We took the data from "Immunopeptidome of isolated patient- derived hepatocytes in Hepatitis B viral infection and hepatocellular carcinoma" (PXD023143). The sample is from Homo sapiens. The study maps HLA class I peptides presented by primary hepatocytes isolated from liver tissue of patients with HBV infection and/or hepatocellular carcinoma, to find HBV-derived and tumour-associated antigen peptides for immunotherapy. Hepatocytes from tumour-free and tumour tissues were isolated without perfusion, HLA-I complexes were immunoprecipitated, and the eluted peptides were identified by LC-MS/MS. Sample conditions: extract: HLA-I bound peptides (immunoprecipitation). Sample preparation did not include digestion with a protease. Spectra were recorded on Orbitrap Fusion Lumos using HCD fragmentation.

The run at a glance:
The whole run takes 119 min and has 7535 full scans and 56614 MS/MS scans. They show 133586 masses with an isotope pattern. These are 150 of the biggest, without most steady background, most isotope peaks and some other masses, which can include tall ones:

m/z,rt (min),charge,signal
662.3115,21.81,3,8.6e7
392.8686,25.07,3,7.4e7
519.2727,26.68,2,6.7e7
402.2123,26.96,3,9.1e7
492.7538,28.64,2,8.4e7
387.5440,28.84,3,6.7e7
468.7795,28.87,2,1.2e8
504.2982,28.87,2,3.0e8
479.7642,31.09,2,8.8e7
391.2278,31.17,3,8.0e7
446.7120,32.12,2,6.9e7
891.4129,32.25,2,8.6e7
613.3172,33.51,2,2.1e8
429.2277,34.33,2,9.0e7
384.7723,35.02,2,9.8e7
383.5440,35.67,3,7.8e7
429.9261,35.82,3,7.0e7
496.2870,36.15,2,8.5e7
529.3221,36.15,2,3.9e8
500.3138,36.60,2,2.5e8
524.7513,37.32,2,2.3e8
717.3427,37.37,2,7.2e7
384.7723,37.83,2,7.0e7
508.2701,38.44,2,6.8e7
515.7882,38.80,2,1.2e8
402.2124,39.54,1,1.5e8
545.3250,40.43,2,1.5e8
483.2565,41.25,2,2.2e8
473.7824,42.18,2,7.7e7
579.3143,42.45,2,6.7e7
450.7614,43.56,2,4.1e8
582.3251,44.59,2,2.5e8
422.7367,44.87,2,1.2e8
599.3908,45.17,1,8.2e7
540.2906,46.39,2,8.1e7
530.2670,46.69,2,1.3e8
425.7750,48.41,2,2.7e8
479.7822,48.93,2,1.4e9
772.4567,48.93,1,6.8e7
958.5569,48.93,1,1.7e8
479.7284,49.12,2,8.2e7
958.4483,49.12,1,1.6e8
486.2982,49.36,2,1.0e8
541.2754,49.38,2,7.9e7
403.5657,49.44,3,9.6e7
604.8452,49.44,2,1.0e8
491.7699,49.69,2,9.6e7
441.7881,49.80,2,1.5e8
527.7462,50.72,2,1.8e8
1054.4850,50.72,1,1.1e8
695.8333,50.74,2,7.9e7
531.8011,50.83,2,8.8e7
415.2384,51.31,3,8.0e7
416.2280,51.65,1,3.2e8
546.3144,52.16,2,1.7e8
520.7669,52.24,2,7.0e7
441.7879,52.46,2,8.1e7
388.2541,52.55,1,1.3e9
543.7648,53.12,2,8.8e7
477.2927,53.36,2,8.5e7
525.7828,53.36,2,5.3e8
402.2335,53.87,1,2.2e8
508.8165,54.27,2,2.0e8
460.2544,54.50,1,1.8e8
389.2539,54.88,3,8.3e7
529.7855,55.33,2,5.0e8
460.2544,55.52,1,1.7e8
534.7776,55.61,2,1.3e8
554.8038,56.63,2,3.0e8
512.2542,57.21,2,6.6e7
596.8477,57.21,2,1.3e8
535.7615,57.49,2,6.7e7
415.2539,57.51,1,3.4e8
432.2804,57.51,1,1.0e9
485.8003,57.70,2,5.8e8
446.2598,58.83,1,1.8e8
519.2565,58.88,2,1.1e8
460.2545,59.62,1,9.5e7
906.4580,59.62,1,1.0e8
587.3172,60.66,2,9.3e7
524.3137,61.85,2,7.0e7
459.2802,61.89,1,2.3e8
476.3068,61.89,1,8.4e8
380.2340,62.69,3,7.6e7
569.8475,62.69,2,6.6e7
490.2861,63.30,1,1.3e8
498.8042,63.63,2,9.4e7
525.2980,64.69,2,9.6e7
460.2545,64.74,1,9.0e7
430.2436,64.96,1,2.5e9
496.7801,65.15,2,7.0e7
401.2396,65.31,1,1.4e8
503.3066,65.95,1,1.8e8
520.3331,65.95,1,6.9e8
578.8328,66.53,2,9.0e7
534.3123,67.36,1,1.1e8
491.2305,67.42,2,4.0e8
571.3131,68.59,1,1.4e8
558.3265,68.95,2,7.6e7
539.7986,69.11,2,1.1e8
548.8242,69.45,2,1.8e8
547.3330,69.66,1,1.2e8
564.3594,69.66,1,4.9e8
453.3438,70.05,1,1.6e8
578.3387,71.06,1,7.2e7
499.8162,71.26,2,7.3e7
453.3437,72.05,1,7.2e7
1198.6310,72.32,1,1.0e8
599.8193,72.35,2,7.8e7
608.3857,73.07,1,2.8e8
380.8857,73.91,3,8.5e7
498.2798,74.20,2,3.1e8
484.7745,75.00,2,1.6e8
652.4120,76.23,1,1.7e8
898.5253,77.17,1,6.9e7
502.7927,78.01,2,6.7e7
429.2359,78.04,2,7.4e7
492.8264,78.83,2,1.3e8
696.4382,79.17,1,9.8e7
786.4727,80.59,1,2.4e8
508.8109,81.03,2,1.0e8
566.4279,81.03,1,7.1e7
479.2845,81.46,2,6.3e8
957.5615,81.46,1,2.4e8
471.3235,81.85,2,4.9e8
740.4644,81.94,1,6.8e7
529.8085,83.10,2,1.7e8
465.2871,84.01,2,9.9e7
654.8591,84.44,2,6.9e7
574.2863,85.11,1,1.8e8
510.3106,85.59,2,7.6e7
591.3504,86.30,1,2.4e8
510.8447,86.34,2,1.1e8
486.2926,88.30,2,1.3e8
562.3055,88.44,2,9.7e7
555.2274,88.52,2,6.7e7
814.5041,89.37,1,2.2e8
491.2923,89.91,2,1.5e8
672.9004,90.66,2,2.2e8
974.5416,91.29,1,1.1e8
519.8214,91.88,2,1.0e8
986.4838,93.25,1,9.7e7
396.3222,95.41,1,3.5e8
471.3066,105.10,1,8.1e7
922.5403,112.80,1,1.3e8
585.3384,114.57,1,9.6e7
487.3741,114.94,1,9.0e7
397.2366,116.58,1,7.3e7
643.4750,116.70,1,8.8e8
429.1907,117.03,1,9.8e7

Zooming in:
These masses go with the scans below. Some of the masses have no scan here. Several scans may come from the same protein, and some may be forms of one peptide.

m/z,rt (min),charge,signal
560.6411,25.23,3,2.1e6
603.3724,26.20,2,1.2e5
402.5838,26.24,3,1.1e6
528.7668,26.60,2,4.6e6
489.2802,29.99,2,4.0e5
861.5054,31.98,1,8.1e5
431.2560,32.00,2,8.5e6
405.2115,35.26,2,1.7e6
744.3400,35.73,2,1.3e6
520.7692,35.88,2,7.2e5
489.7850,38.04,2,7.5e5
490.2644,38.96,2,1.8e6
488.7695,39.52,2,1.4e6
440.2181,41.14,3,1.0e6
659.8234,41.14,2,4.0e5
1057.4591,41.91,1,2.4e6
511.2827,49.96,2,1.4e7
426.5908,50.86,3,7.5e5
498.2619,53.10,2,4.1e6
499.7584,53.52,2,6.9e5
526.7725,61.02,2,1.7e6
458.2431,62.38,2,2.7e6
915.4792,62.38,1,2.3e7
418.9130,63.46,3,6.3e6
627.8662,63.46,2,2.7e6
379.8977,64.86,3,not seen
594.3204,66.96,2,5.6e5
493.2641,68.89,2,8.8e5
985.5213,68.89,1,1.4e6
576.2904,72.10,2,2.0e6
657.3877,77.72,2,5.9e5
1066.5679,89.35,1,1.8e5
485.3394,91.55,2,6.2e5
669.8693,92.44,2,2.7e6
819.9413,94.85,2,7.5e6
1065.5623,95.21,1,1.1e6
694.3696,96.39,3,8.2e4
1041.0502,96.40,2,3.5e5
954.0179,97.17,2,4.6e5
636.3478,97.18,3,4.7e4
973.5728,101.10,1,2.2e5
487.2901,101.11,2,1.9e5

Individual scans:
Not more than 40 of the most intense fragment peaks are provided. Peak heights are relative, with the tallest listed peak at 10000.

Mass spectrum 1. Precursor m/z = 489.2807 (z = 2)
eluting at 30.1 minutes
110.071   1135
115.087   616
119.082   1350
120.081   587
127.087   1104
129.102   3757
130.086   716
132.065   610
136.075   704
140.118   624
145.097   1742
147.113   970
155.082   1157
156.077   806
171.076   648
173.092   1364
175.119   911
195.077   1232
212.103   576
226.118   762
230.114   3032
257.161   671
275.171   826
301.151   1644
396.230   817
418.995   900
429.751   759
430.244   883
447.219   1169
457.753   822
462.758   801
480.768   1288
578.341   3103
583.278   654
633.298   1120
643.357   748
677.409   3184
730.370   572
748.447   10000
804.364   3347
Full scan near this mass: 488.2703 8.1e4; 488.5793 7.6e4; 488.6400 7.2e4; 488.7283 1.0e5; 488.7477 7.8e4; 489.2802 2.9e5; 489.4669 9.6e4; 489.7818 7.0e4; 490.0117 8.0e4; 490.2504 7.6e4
Peak labels:
ion	m/z
F immonium	120.081
y1	175.119
b2-H2O	212.103
b2	230.114
int(QK)	257.161
b3	301.151
y7-NH3(2+)	430.244
parent-NH3(2+)	480.768
y4	578.341
y5	677.409
y6	748.447
Call: TQAVFQKR (confidence 0.85)

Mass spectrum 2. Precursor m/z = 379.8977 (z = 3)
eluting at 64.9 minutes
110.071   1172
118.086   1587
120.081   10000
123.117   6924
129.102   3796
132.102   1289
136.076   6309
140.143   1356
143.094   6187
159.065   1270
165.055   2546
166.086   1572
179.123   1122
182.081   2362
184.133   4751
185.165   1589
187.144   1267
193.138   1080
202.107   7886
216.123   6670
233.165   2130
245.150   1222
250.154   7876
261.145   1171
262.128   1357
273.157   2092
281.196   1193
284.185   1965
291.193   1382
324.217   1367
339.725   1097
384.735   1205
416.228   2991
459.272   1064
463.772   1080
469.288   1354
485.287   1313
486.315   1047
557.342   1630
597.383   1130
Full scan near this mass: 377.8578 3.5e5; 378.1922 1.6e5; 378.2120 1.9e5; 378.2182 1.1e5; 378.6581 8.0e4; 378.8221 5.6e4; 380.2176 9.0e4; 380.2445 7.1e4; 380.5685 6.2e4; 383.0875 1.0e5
Peak labels:
ion	m/z
F immonium	120.081
Y immonium	136.076
y1	182.081
b6-H2O(2+)	339.725
b4	469.288
b5	597.383
Call: RQALKVIFY (confidence 0.90)

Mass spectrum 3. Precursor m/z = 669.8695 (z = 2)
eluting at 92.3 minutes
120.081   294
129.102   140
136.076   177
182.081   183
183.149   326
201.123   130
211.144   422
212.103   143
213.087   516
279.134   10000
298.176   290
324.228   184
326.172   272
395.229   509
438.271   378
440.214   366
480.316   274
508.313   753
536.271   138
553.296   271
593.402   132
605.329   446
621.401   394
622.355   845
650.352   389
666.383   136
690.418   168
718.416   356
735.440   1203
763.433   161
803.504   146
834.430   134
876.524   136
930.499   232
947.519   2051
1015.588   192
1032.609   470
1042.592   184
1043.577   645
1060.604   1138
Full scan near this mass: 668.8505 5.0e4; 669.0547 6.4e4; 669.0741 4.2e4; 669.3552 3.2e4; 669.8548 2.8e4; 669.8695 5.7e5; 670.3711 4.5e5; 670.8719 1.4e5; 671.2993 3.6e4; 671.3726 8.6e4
Peak labels:
ion	m/z
Y immonium	136.076
y1	182.081
a2	183.149
b2	211.144
int(NP)	212.103
int(PD)	213.087
y2	279.134
b3	298.176
int(PIL)	324.228
int(PDI)	326.172
b4	395.229
int(PILN)	438.271
int(LNPD)	440.214
a5	480.316
b5	508.313
a6	593.402
b6	621.401
int(PSPILN)	622.355
int(PILNPD)	650.352
b7-NH3	718.416
b7	735.440
b9-NH3	930.499
b9	947.519
a10	1032.609
b10-H2O	1042.592
b10-NH3	1043.577
b10	1060.604
Call: LPSPILNPDIPY (confidence 0.99)

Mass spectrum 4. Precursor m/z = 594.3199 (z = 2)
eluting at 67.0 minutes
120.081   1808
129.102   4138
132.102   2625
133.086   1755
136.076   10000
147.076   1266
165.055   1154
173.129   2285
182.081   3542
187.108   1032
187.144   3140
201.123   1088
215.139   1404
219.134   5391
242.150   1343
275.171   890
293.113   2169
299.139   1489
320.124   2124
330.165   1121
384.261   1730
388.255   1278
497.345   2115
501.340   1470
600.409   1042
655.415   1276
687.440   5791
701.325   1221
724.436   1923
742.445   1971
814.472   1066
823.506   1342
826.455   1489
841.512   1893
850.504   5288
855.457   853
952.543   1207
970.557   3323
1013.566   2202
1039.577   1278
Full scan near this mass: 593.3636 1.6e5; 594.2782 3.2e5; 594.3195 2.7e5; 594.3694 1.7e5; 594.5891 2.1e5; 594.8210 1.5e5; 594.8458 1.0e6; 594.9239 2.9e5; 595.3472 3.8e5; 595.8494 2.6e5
Peak labels:
ion	m/z
y1-H2O	129.102
Y immonium	136.076
a2	147.076
y2	275.171
b3-H2O	320.124
y3	388.255
y4	501.340
y5	600.409
y6	687.440
y7	850.504
y8	1013.566
Call: SSYYSVLLQK (confidence 0.99)

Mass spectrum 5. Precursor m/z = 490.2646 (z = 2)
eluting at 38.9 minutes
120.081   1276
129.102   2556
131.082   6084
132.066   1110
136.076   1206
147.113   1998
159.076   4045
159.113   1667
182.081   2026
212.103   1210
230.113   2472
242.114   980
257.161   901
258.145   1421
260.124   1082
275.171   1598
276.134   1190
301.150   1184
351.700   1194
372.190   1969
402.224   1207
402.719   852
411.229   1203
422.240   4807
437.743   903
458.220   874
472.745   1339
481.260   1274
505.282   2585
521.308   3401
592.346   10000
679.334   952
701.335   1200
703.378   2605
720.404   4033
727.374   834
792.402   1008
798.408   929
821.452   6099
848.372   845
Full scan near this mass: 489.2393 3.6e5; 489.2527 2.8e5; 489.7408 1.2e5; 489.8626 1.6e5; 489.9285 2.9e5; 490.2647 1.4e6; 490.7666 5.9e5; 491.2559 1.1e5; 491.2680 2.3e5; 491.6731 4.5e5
Peak labels:
ion	m/z
F immonium	120.081
y1-H2O	129.102
a2	131.082
y1	147.113
b2	159.076
int(TQ-H2O)	212.103
int(TQ)	230.113
b3-H2O	242.114
y2-H2O	257.161
y2-NH3	258.145
b3	260.124
y2	275.171
int(FQ)	276.134
int(ATQ)	301.150
int(ATQA)	372.190
y7-H2O(2+)	402.224
y7-NH3(2+)	402.719
y7(2+)	411.229
y3	422.240
y8-H2O(2+)	437.743
parent-H2O(2+)	481.260
y4	521.308
y5	592.346
y6-NH3	703.378
y6	720.404
y7	821.452
Call: SATQAVFQK (confidence 0.99)

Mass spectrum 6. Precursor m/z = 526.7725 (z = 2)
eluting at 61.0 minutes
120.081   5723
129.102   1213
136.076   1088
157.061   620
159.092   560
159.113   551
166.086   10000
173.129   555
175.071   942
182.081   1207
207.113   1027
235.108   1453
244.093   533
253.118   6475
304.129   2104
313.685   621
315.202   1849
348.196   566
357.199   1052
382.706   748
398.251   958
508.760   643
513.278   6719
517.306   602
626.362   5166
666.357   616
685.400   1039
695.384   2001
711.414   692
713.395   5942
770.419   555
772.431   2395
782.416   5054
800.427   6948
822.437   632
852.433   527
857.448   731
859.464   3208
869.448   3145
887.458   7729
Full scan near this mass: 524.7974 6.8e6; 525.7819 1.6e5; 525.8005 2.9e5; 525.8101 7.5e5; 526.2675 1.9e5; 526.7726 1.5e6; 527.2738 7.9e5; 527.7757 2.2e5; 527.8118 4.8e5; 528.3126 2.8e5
Peak labels:
ion	m/z
F immonium	120.081
int(SS-H2O)	157.061
y1	166.086
int(SS)	175.071
y2-H2O	235.108
int(QD)	244.093
y2	253.118
b5(2+)	313.685
b6-H2O(2+)	348.196
b6(2+)	357.199
b3	398.251
b4	513.278
b5	626.362
a6	685.400
b6-H2O	695.384
b6	713.395
a7	772.431
b7-H2O	782.416
b7	800.427
a8	859.464
b8-H2O	869.448
b8	887.458
Call: RLQDLSSSF (confidence 0.99)

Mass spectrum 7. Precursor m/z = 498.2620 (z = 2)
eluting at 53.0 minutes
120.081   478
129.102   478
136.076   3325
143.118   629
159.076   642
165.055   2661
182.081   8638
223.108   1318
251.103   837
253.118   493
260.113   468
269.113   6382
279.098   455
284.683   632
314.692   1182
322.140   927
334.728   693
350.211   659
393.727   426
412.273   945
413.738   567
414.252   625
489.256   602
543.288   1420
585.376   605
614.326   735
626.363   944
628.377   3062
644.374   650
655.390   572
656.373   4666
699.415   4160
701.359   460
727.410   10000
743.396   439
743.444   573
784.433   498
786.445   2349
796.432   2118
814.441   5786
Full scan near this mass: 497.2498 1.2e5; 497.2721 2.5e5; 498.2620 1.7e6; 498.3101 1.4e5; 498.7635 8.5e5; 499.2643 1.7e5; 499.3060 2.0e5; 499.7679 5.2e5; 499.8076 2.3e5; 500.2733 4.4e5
Peak labels:
ion	m/z
Y immonium	136.076
a2	143.118
int(AS)	159.076
y1	182.081
y2-H2O	251.103
y2	269.113
y3-H2O	322.140
parent-H2O(2+)	489.256
b5	543.288
a6	628.377
b6	656.373
a7	699.415
b7	727.410
a8	786.445
b8-H2O	796.432
b8	814.441
Call: GLRESIASY (confidence 0.98)

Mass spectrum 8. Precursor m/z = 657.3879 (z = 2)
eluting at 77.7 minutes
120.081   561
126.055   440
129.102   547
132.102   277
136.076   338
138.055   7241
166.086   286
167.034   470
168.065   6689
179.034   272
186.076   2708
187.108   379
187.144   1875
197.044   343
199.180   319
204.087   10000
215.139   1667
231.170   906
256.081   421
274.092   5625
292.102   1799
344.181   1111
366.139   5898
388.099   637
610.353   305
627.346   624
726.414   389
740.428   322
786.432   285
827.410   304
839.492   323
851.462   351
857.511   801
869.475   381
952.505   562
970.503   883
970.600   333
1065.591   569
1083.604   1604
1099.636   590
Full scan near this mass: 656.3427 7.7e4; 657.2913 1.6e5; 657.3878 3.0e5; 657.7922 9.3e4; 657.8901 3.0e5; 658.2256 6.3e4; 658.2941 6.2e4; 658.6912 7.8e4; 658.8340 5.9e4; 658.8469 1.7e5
Peak labels:
ion	m/z
y1	132.102
a2	187.144
b2	215.139
y2	231.170
b3	344.181
b8	786.432
y9-H2O	839.492
y9	857.511
b10-H2O	952.505
y10	970.600
b11-H2O	1065.591
b11	1083.604
y11	1099.636
Call: TLELGGKSPSIVL (confidence 0.99)

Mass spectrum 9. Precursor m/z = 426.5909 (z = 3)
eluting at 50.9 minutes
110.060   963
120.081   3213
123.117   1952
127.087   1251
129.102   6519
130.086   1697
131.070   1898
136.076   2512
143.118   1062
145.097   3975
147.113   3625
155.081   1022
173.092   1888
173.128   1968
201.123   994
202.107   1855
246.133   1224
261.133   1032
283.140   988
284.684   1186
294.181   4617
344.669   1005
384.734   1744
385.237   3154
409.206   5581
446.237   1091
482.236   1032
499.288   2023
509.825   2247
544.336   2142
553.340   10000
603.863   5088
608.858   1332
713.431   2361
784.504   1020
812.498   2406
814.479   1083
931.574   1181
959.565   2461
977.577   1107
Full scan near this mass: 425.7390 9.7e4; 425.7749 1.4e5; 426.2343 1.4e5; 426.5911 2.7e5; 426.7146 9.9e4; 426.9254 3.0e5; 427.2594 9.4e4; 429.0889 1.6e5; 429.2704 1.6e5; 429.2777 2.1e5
Peak labels:
ion	m/z
F immonium	120.081
y1-H2O	129.102
y1-NH3	130.086
a2	145.097
y1	147.113
b2-H2O	155.081
b2	173.092
int(SI-CO)	173.128
int(SI)	201.123
y2	294.181
y8(2+)	509.825
y9-H2O(2+)	544.336
y9(2+)	553.340
y10(2+)	603.863
Call: ATSIDRLKVFK (confidence 0.99)

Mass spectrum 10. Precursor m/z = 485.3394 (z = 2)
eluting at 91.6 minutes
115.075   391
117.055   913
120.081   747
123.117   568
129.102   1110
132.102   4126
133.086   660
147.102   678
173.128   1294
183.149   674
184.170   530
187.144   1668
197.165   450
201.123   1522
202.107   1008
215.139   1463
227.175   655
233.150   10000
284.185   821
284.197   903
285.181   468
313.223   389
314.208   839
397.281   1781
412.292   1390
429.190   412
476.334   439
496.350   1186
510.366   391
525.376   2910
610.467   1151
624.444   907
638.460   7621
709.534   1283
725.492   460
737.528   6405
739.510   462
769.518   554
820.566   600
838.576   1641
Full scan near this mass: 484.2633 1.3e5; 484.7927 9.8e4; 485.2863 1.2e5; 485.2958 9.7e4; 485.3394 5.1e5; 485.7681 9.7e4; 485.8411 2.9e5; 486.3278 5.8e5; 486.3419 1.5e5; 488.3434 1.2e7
Peak labels:
ion	m/z
y1	132.102
int(VT-CO)	173.128
int(VT)	201.123
y2-H2O	215.139
int(LL)	227.175
y2	233.150
int(LAV)	284.197
b3	313.223
y3-H2O	314.208
int(LAVL)	397.281
b4	412.292
parent-H2O(2+)	476.334
b5	525.376
a6	610.467
b6	638.460
a7	709.534
b7	737.528
b8-H2O	820.566
b8	838.576
Call: KLAVLLVTL (confidence 0.99)

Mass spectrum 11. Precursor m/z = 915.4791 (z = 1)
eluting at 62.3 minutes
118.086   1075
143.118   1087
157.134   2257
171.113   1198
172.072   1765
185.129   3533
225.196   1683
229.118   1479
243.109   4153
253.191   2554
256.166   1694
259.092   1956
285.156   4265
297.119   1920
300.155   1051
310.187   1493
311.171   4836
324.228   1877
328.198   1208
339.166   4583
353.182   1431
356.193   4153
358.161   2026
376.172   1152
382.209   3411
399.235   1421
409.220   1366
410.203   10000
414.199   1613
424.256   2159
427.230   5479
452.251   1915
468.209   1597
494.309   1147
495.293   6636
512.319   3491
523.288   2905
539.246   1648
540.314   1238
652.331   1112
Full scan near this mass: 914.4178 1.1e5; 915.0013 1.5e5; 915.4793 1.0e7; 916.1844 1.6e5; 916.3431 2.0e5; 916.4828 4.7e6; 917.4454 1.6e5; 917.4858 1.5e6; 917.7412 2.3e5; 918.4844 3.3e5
Peak labels:
ion	m/z
y1	118.086
a2	157.134
b2	185.129
y2-H2O	229.118
int(ANG)	243.109
b3	256.166
int(NGI)	285.156
int(GIE)	300.155
b4-NH3	353.182
int(LANG)	356.193
y3-H2O	358.161
y3	376.172
a5	399.235
b5-H2O	409.220
b5-NH3	410.203
int(NGIE)	414.199
b5	427.230
a6	512.319
b6-NH3	523.288
b6	540.314
b7-NH3	652.331
Call: ALANGIEEV (confidence 0.95); LANGAIELD (confidence 0.05)
The evidence is split between these peptides.

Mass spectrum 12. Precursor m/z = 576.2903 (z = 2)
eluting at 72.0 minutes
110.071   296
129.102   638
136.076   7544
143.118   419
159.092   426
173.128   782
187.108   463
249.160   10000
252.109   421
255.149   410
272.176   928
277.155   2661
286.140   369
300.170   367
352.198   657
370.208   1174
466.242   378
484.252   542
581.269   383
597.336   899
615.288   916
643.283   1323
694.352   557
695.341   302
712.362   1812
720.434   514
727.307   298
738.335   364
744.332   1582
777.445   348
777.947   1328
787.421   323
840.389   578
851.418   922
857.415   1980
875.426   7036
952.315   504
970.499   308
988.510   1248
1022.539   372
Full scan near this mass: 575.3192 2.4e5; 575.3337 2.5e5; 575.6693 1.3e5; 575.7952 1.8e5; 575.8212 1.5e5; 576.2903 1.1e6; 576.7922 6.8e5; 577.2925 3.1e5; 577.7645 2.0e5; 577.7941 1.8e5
Peak labels:
ion	m/z
H immonium	110.071
Y immonium	136.076
a2	249.160
int(NH)	252.109
b2	277.155
y3-H2O	352.198
y3	370.208
y4-H2O	466.242
y4	484.252
y5	597.336
y6-H2O	694.352
y6-NH3	695.341
y6	712.362
y7-H2O	857.415
y7	875.426
y8-H2O	970.499
y8	988.510
Call: YLYDLNHTL (confidence 0.99)

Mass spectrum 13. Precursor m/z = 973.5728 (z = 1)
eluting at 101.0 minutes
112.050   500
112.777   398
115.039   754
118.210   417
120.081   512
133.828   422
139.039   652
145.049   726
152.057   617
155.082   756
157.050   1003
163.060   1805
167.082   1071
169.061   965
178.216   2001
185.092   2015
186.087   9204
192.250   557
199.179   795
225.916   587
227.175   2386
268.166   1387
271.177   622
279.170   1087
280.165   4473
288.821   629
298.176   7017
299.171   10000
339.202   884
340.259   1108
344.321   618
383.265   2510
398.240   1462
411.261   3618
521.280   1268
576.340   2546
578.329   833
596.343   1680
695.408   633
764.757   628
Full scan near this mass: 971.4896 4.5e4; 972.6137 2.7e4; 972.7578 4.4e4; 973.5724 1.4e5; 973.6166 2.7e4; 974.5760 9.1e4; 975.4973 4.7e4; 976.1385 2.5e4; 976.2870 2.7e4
Peak labels:
ion	m/z
F immonium	120.081
b2	186.087
a3	271.177
y2	279.170
int(PSI-H2O)	280.165
int(PSI)	298.176
b3	299.171
b4	398.240
int(PSIL)	411.261
y5	576.340
b7	695.408
Call: GQIVPSILF (confidence 0.98)

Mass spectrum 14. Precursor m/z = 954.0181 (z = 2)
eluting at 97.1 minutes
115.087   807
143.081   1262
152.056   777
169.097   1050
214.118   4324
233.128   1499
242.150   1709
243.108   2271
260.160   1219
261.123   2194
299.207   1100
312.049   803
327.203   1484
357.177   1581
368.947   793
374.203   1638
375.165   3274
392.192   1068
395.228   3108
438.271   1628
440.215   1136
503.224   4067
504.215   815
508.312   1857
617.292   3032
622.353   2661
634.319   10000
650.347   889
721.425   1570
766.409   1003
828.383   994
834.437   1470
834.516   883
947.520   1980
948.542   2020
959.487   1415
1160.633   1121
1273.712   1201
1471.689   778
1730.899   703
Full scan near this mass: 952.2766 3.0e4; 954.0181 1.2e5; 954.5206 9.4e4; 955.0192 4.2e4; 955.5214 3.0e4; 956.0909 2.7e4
Peak labels:
ion	m/z
a2	115.087
b2	143.081
b3	214.118
int(PY-CO)	233.128
y2-H2O	242.150
int(NQ)	243.108
y2	260.160
int(PY)	261.123
a4	299.207
b4	327.203
y3-NH3	357.177
y3	374.203
int(PYN)	375.165
int(LPSP)	395.228
int(PILN)	438.271
int(LNPD)	440.215
int(PYNQ)	503.224
int(PSPIL)	508.312
y5-NH3	617.292
int(PSPILN)	622.353
y5	634.319
int(PILNPD)	650.347
b8	721.425
b9	834.516
b10	948.542
y8	959.487
b12	1160.633
b13	1273.712
Call: AAALPSPILNPDIPYNQL (confidence 0.99)

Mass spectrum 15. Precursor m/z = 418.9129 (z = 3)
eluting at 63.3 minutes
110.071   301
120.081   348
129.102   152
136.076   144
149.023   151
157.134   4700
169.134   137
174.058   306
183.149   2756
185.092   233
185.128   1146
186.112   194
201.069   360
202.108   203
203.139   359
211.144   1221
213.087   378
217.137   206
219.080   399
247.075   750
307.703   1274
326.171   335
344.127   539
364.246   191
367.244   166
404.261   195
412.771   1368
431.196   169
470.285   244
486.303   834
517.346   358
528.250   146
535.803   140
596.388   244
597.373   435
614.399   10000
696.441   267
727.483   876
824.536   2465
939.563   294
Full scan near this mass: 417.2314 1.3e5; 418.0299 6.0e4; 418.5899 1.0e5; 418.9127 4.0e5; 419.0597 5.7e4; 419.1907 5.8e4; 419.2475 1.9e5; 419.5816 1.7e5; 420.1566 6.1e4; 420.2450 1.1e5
Peak labels:
ion	m/z
y1-H2O	129.102
a2	157.134
int(PL-CO)	183.149
int(DP-CO)	185.092
b2	185.128
int(PL)	211.144
int(DP)	213.087
int(MD-CO)	219.080
int(MD)	247.075
y5(2+)	307.703
int(DPL)	326.171
int(MDP)	344.127
y6(2+)	364.246
int(PLR)	367.244
y3	404.261
y7(2+)	412.771
b4	431.196
y8(2+)	470.285
y4	517.346
b5	528.250
y9(2+)	535.803
y5-H2O	596.388
y5-NH3	597.373
y5	614.399
y6	727.483
y7	824.536
y8	939.563
Call: AIMDPLPLRTK (confidence 0.99)

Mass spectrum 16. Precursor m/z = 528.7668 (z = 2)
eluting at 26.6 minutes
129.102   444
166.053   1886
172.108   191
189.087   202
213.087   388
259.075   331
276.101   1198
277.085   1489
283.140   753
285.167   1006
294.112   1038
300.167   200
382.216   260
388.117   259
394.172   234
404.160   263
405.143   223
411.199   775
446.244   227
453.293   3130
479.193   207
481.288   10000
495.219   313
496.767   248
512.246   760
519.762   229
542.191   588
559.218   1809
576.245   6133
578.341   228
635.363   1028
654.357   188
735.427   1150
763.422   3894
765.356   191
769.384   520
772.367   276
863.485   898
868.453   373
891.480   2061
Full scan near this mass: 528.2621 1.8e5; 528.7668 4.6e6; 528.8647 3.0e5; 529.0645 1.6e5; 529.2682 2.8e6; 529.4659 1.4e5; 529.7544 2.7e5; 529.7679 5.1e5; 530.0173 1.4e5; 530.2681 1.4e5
Peak labels:
ion	m/z
y1	166.053
y2-H2O	276.101
y2-NH3	277.085
int(PGQ)	283.140
b2	285.167
y2	294.112
b3	382.216
y3-H2O	404.160
y3-NH3	405.143
int(PGQQ)	411.199
b8(2+)	446.244
a4	453.293
y4	479.193
b4	481.288
parent-CH4SO(2+)	496.767
y5-CH4SO	512.246
parent-H2O(2+)	519.762
y5-NH3	559.218
y5	576.245
b5	578.341
b6	635.363
a7	735.427
b7	763.422
y7	772.367
a8	863.485
b8	891.480
Call: RQPVPGQQM[Oxidation] (confidence 0.99)

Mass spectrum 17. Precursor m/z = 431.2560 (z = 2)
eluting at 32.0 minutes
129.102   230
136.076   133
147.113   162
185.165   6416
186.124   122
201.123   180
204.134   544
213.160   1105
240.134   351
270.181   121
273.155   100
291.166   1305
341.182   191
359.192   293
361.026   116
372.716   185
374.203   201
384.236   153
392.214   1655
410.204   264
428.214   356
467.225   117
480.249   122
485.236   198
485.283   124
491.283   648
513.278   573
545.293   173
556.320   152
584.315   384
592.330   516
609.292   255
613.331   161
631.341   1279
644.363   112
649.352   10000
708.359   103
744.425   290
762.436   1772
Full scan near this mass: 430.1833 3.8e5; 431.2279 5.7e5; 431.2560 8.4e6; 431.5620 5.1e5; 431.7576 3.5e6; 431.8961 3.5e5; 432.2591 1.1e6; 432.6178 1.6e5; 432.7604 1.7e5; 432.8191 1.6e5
Peak labels:
ion	m/z
y1-H2O	129.102
y1	147.113
a2	185.165
y2-H2O	186.124
int(TV)	201.123
y2	204.134
b2	213.160
b3	270.181
y3-H2O	273.155
y3	291.166
int(GTVT)	359.192
y8-H2O(2+)	372.716
y4-H2O	374.203
y4	392.214
y5	491.283
y6	592.330
y7-H2O	631.341
y7	649.352
y8-H2O	744.425
y8	762.436
Call: VIGTVTSGK (confidence 0.99)
Apparently also in the isolation window: RVQEAVESM[Oxidation]VK (3+), giving b3 384.236, y4 480.249, b4 513.278, b5 584.315, y5 609.292, y6 708.359

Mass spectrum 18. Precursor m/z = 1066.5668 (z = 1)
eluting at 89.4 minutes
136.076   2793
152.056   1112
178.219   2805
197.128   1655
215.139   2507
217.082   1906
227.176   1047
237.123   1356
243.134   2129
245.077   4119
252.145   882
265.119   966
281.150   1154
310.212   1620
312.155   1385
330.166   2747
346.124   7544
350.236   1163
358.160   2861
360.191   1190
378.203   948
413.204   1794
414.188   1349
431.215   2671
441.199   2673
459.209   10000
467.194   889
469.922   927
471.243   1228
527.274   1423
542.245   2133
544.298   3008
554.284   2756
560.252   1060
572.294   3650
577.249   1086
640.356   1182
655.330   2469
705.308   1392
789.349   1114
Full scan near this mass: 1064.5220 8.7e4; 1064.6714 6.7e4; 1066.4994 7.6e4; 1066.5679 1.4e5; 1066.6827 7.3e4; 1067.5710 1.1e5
Peak labels:
ion	m/z
Y immonium	136.076
b2	215.139
y2	281.150
b3	330.166
int(TDE)	346.124
int(DEI)	358.160
int(LTY-H2O)	360.191
int(LTY)	378.203
a4	431.215
b4-H2O	441.199
b4	459.209
int(DEIL)	471.243
a5	544.298
b5-H2O	554.284
b5	572.294
Call: LTDEILTYV (confidence 0.98)

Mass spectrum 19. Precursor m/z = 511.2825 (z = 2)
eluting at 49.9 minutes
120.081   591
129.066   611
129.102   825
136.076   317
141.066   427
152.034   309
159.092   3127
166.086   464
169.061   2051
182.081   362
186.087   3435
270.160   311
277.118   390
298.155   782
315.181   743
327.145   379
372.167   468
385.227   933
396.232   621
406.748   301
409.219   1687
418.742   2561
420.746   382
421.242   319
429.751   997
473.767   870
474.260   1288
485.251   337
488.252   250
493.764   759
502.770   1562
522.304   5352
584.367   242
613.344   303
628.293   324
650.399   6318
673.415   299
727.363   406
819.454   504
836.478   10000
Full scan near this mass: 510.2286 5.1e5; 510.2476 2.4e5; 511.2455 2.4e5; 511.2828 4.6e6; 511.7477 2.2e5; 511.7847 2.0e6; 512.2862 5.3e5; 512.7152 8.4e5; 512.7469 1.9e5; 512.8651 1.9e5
Peak labels:
ion	m/z
Y immonium	136.076
W immonium	159.092
b2-NH3	169.061
y1	182.081
b2	186.087
int(WK)	315.181
b3	372.167
b6(2+)	385.227
y3	409.219
y6(2+)	418.742
b7(2+)	420.746
y7-NH3(2+)	474.260
parent-NH3(2+)	502.770
y4	522.304
int(WKIR)	584.367
b5	613.344
y5	650.399
y6-NH3	819.454
y6	836.478
Call: GQWKIRAY (confidence 0.99)

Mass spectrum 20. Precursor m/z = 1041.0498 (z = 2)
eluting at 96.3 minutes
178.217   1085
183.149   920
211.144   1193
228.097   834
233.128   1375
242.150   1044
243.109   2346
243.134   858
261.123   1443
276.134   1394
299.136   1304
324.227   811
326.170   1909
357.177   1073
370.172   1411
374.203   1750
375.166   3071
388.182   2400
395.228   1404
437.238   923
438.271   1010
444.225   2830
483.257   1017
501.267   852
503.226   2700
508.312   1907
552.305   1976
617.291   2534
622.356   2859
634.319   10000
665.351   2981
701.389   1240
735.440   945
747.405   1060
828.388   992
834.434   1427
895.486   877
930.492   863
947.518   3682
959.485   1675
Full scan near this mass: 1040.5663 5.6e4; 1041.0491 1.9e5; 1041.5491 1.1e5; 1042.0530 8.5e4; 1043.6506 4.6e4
Relative to scan 14, the neutral mass is about 174.06 Da heavier. Shared peaks include that scan's y3, y5 and y8. Moved by the same mass: that scan's b3 to 388.182 (b5 here), b4 to 501.267 (b6 here), b8 to 895.486 (b10 here).
Peak labels:
ion	m/z
b3-H2O	228.097
y2-H2O	242.150
y2-NH3	243.134
b4-H2O	299.136
int(PIL)	324.227
int(PDI)	326.170
y3-NH3	357.177
b5-H2O	370.172
y3	374.203
int(PYN)	375.166
b5	388.182
int(LPSP)	395.228
int(PILN)	438.271
b6-H2O	483.257
b6	501.267
int(PYNQ)	503.226
int(PSPIL)	508.312
y5-NH3	617.291
int(PSPILN)	622.356
y5	634.319
y6	747.405
b10	895.486
y8	959.485
Call: SSAAALPSPILNPDIPYNQL (confidence 0.90)

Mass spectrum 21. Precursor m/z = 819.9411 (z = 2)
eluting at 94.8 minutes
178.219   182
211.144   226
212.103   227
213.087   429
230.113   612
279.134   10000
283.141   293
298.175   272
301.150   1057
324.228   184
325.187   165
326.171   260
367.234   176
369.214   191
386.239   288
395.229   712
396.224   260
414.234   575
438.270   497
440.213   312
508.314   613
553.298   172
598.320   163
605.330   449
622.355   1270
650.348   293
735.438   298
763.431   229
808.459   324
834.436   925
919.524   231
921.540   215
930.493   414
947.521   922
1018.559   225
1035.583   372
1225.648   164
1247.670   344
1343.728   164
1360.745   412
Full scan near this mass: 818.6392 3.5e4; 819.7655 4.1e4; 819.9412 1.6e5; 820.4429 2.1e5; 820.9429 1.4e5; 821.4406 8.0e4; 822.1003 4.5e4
Relative to scan 3, the neutral mass is about 300.14 Da heavier. The peaks in common include that scan's y2. Moved by the same mass: that scan's b3 to 598.320 (b7 here), b5 to 808.459 (b9 here), b6 to 921.540 (b10 here), b7 to 1035.583 (b11 here), b9 to 1247.670 (b13 here).
Peak labels:
ion	m/z
int(LP)	211.144
b3-H2O	212.103
int(PD)	213.087
b3	230.113
y2	279.134
b4-H2O	283.141
int(LPS)	298.175
b4	301.150
int(PIL)	324.228
int(LNP)	325.187
int(PDI)	326.171
int(ALPS)	369.214
a5	386.239
int(LPSP)	395.229
b5-H2O	396.224
b5	414.234
int(PILN)	438.270
int(LNPD)	440.213
int(PSPIL)	508.314
b7	598.320
int(PSPILN)	622.355
int(PILNPD)	650.348
b9	808.459
b10	921.540
b11-NH3	1018.559
b11	1035.583
y11	1225.648
b13	1247.670
b14-NH3	1343.728
b14	1360.745
Call: SAAALPSPILNPDIPY (confidence 0.99)

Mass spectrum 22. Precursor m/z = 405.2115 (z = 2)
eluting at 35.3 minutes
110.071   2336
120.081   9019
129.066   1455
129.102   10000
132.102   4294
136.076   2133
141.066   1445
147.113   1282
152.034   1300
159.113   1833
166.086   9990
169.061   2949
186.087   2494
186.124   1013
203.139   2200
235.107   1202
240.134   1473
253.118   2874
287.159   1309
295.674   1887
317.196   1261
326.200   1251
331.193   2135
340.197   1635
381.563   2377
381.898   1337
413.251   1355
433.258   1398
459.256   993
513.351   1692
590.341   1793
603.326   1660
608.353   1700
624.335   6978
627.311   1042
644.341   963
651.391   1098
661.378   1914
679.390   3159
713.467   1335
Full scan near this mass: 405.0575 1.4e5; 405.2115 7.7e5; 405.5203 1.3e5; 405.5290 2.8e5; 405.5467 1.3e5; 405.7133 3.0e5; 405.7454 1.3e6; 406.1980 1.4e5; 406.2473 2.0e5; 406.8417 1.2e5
Peak labels:
ion	m/z
F immonium	120.081
y1	166.086
b2-NH3	169.061
b2	186.087
y2-H2O	235.107
y2	253.118
b4	413.251
y6	624.335
b7-NH3	627.311
b7	644.341
Call: GQKVGSSF (confidence 0.50); KGVGASGSF (confidence 0.40)
The evidence is split between these peptides.

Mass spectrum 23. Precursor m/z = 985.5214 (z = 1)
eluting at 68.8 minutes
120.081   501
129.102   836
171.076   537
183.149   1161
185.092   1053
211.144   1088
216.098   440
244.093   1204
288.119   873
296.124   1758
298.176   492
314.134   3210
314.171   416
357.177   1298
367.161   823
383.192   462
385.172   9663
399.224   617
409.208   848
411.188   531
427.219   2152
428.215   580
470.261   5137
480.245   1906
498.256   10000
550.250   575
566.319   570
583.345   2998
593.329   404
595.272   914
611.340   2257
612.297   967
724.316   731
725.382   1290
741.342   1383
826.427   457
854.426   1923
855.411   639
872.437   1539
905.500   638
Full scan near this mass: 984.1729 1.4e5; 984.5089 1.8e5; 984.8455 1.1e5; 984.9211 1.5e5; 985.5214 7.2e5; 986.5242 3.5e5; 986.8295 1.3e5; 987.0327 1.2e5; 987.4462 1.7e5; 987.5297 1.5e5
Peak labels:
ion	m/z
a2	183.149
int(PS)	185.092
b2	211.144
int(NE-CO)	216.098
int(NE)	244.093
int(SEA)	288.119
int(PSE-H2O)	296.124
b3	298.176
int(PSE)	314.134
int(EAI)	314.171
y3-H2O	357.177
int(PSEA)	385.172
a4	399.224
b4-H2O	409.208
b4	427.219
int(EAIN)	428.215
y4-H2O	470.261
b5-H2O	480.245
b5	498.256
a6	583.345
b6-H2O	593.329
b6	611.340
int(PSEAIN)	612.297
b7	725.382
a8	826.427
b8	854.426
y8-NH3	855.411
y8	872.437
Call: IPSEAINEL (confidence 0.98)

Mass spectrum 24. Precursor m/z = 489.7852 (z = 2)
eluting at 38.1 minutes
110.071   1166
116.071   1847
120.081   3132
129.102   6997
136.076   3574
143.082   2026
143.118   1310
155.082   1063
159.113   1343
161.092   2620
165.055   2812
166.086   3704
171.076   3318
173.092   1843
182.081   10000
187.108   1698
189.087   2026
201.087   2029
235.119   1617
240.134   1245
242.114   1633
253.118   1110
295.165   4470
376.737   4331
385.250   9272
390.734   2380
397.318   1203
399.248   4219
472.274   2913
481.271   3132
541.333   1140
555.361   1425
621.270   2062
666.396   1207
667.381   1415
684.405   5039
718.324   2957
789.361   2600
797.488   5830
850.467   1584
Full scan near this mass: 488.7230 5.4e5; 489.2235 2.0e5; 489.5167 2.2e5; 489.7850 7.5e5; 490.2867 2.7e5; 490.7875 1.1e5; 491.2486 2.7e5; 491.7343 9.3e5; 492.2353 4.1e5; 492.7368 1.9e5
Peak labels:
ion	m/z
Y immonium	136.076
int(AE-CO)	173.092
y1	182.081
int(AE)	201.087
b2-NH3	240.134
y2	295.165
b7-NH3(2+)	390.734
b7(2+)	399.248
parent-NH3(2+)	481.271
b5	555.361
b6-H2O	666.396
b6-NH3	667.381
b6	684.405
b7	797.488
y7	850.467
Call: KQKVAELY (confidence 0.95)

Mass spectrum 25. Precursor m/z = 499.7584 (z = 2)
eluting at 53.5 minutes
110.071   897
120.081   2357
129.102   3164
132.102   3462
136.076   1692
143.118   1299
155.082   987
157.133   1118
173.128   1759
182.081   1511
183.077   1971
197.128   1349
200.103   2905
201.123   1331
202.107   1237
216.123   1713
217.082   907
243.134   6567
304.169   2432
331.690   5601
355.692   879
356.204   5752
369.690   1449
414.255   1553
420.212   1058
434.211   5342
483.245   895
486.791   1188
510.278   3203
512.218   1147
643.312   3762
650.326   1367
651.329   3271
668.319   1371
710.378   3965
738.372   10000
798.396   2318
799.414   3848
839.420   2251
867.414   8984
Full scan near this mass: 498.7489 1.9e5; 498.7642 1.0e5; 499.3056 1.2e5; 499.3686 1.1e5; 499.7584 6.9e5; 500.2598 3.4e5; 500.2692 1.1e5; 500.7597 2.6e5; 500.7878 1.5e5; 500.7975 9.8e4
Peak labels:
ion	m/z
y1	132.102
int(PG)	155.082
b2-NH3	183.077
b2	200.103
y2-H2O	243.134
b6(2+)	304.169
b3	356.204
b7(2+)	369.690
b8(2+)	434.211
b5	510.278
int(PGPME)	512.218
y6	643.312
a7	710.378
b7	738.372
y7	799.414
a8	839.420
b8	867.414
Call: AQRPGPMEL (confidence 0.99)

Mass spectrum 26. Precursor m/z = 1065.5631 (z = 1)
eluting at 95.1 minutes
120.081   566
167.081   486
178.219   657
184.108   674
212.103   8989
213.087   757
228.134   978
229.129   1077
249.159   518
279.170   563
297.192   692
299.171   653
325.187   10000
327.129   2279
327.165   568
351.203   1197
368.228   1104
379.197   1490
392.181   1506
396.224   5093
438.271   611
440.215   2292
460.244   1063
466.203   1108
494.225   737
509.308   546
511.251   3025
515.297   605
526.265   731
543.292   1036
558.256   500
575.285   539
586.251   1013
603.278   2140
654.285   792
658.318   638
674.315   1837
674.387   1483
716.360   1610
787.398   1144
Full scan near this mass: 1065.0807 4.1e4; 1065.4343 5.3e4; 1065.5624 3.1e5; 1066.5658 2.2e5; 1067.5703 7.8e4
Peak labels:
ion	m/z
F immonium	120.081
a2	249.159
y2	279.170
b3	392.181
a5	575.285
b5-NH3	586.251
b5	603.278
y6	674.387
b6	716.360
b7	787.398
Call: IYDPNLAFL (confidence 0.99)

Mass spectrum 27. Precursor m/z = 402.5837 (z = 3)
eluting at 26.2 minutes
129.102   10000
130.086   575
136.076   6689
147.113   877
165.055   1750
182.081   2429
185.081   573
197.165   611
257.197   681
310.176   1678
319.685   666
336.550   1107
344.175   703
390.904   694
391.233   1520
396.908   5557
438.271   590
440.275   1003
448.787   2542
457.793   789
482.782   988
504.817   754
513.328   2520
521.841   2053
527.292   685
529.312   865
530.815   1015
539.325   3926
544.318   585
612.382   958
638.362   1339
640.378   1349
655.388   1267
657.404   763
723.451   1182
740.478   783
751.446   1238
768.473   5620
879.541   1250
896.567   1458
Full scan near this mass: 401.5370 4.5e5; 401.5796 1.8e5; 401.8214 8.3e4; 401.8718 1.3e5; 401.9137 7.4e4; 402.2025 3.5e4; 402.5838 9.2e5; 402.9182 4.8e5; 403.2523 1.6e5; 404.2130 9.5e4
Peak labels:
ion	m/z
Y immonium	136.076
y1	182.081
int(KK)	257.197
y2	310.176
b5-NH3(2+)	319.685
parent-NH3(3+)	396.908
y3	438.271
b7-NH3(2+)	440.275
b7(2+)	448.787
y7(2+)	482.782
int(IREQ)	527.292
y8-NH3(2+)	530.815
y8(2+)	539.325
b5-NH3	638.362
b5	655.388
a6	740.478
b6-NH3	751.446
b6	768.473
b7-NH3	879.541
b7	896.567
Call: KIREQIKKY (confidence 0.99)

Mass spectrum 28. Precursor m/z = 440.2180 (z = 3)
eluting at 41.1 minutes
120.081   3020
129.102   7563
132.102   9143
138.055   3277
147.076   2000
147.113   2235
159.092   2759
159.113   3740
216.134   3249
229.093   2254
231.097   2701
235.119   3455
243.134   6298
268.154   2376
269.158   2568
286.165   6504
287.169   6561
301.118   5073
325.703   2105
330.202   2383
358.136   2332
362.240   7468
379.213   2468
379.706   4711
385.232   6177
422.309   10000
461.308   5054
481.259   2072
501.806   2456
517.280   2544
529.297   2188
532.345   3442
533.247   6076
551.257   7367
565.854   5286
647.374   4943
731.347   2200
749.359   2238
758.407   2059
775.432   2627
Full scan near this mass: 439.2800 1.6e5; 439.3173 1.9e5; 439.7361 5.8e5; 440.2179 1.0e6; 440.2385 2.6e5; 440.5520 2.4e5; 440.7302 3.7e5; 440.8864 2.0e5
Peak labels:
ion	m/z
y1-H2O	129.102
y1	147.113
W immonium	159.092
b2	229.093
b3	358.136
y3	362.240
y7-H2O(2+)	379.213
y7-NH3(2+)	379.706
y4	461.308
y8(2+)	481.259
y5	532.345
y6	647.374
y7-NH3	758.407
y7	775.432
Call: NNEWQDAVSKK (confidence 0.99)

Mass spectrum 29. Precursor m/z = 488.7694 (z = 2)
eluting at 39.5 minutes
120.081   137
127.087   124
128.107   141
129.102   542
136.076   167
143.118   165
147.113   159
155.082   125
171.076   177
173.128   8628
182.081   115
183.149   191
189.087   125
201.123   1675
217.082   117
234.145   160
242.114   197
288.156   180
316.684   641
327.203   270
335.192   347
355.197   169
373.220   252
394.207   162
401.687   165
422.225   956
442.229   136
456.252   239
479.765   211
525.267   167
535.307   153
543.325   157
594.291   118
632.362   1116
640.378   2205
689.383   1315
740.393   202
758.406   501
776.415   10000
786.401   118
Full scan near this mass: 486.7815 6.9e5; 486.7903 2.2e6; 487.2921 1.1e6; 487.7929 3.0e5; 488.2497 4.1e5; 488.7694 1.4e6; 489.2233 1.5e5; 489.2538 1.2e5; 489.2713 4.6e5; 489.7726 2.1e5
Peak labels:
ion	m/z
int(GP-CO)	127.087
y1-H2O	129.102
y1	147.113
int(GP)	155.082
int(ST-H2O)	171.076
a2	173.128
int(ST)	189.087
b2	201.123
y2	234.145
int(SGP)	242.114
b3	288.156
y6(2+)	316.684
y3	335.192
int(ISGP)	355.197
y4	422.225
b5	442.229
parent-H2O(2+)	479.765
y5	535.307
y6	632.362
y7	689.383
y8-H2O	758.406
y8	776.415
Call: SISGPISTSK (confidence 0.99)

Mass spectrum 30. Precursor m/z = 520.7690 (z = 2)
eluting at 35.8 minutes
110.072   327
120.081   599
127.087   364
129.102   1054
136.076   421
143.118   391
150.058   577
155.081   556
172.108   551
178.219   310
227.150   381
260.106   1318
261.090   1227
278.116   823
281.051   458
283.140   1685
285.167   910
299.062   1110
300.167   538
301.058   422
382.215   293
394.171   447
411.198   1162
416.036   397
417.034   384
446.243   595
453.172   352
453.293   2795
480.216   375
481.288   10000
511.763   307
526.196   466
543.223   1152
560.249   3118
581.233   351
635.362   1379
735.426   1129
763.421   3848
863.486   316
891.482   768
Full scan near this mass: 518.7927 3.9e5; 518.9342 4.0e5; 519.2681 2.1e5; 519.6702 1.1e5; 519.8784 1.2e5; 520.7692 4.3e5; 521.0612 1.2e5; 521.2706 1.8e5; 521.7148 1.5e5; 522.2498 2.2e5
Against scan 16, the neutral mass is about 16.00 Da lighter. The peaks in common include scan 16's b2, b4, b6, b7, b8 and b8(2+). Moved by the same mass: that scan's y1 to 150.058, y2 to 278.116, y5 to 560.249.
Peak labels:
ion	m/z
int(PG-CO)	127.087
y1	150.058
int(PG)	155.081
y2-H2O	260.106
y2-NH3	261.090
y2	278.116
int(PGQ)	283.140
b2	285.167
int(PGQQ)	411.198
b8(2+)	446.243
a4	453.293
b4	481.288
parent-H2O(2+)	511.763
y5-NH3	543.223
y5	560.249
b6	635.362
a7	735.426
b7	763.421
a8	863.486
b8	891.482
Call: RQPVPGQQM (confidence 0.99)

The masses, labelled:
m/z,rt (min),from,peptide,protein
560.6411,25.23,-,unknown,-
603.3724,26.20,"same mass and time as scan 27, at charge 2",KIREQIKKY,EIF5
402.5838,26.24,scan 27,KIREQIKKY,EIF5
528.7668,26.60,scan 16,RQPVPGQQM[Oxidation],C3
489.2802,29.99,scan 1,TQAVFQKR,RABGGTA
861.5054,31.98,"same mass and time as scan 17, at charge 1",VIGTVTSGK,SERPINC1
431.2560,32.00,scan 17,VIGTVTSGK,SERPINC1
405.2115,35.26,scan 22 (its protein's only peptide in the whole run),GQKVGSSF (uncertain),"MTUS1, if the peptide is right (rests on one peptide)"
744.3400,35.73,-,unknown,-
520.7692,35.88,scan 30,RQPVPGQQM,C3
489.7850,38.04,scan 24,KQKVAELY,SPECC1L
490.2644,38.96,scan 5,SATQAVFQK,RABGGTA
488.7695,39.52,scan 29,SISGPISTSK,SPECC1L
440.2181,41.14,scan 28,NNEWQDAVSKK,ALDH1B1
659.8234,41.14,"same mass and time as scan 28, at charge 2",NNEWQDAVSKK,ALDH1B1
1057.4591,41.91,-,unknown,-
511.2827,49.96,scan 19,GQWKIRAY,C3
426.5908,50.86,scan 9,ATSIDRLKVFK,APOL3
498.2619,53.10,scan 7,GLRESIASY,SLA
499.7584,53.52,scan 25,AQRPGPMEL,MRTFB (or a close relative)
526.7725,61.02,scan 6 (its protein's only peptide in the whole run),RLQDLSSSF,NOP9 (rests on one peptide)
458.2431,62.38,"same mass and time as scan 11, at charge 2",ALANGIEEV,APOL3
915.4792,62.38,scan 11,ALANGIEEV,APOL3
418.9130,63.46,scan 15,AIMDPLPLRTK,AHR
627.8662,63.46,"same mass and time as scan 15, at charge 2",AIMDPLPLRTK,AHR
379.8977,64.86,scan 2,RQALKVIFY,PREX1
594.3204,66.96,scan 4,SSYYSVLLQK,IPO8
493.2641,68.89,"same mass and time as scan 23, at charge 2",IPSEAINEL,SERPINC1
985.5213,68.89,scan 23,IPSEAINEL,SERPINC1
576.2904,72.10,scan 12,YLYDLNHTL,UNC93B1
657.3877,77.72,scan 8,TLELGGKSPSIVL,ALDH1B1
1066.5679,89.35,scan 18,LTDEILTYV,AHR
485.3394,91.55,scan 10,KLAVLLVTL,UNC93B1
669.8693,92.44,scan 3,LPSPILNPDIPY,ALDH1B1
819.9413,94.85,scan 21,SAAALPSPILNPDIPY,ALDH1B1
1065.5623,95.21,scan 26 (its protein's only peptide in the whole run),IYDPNLAFL,PLCG2 (rests on one peptide)
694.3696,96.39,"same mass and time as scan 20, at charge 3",SSAAALPSPILNPDIPYNQL,ALDH1B1
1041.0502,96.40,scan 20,SSAAALPSPILNPDIPYNQL,ALDH1B1
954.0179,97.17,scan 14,AAALPSPILNPDIPYNQL,ALDH1B1
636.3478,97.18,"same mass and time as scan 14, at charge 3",AAALPSPILNPDIPYNQL,ALDH1B1
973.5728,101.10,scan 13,GQIVPSILF,IPO8
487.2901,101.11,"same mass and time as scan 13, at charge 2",GQIVPSILF,IPO8

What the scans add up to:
- Scans 1 and 5: 2 peptides of Geranylgeranyl transferase type-2 subunit alpha (RABGGTA, Q92696). These scans cover residues 30-39 of its 567 residues.
- Scans 3, 8, 14, 20, 21 and 28: 6 peptides of Aldehyde dehydrogenase X, mitochondrial (ALDH1B1, P30837). These scans cover residues 20-39, 42-52 and 283-295 of its 517 residues.
- Scans 4 and 13: 2 peptides of Importin-8 (IPO8, O15397). These scans cover residues 193-202 and 859-867 of its 1037 residues.
- Scans 9 and 11: 2 peptides of Apolipoprotein L3 (APOL3, O95236). These scans cover residues 172-180 and 257-267 of its 402 residues.
- Scans 10 and 12: 2 peptides of Protein unc-93 homolog B1 (UNC93B1, Q9H1C4). These scans cover residues 246-254 and 496-504 of its 597 residues.
- Scans 15 and 18: 2 peptides of Aryl hydrocarbon receptor (AHR, P35869). These scans cover residues 422-432 and 577-585 of its 848 residues.
- Scans 16, 19 and 30: 2 peptides of Complement C3 (C3, P01024). These scans cover residues 202-209 and 573-581 of its 1663 residues.
- Scans 17 and 23: 2 peptides of Antithrombin-III (SERPINC1, P01008). These scans cover residues 5-13 and 234-242 of its 464 residues.
- Scans 24 and 29: 2 peptides of Cytospin-A (SPECC1L, Q69YQ0). These scans cover residues 587-594 and 887-896 of its 1117 residues.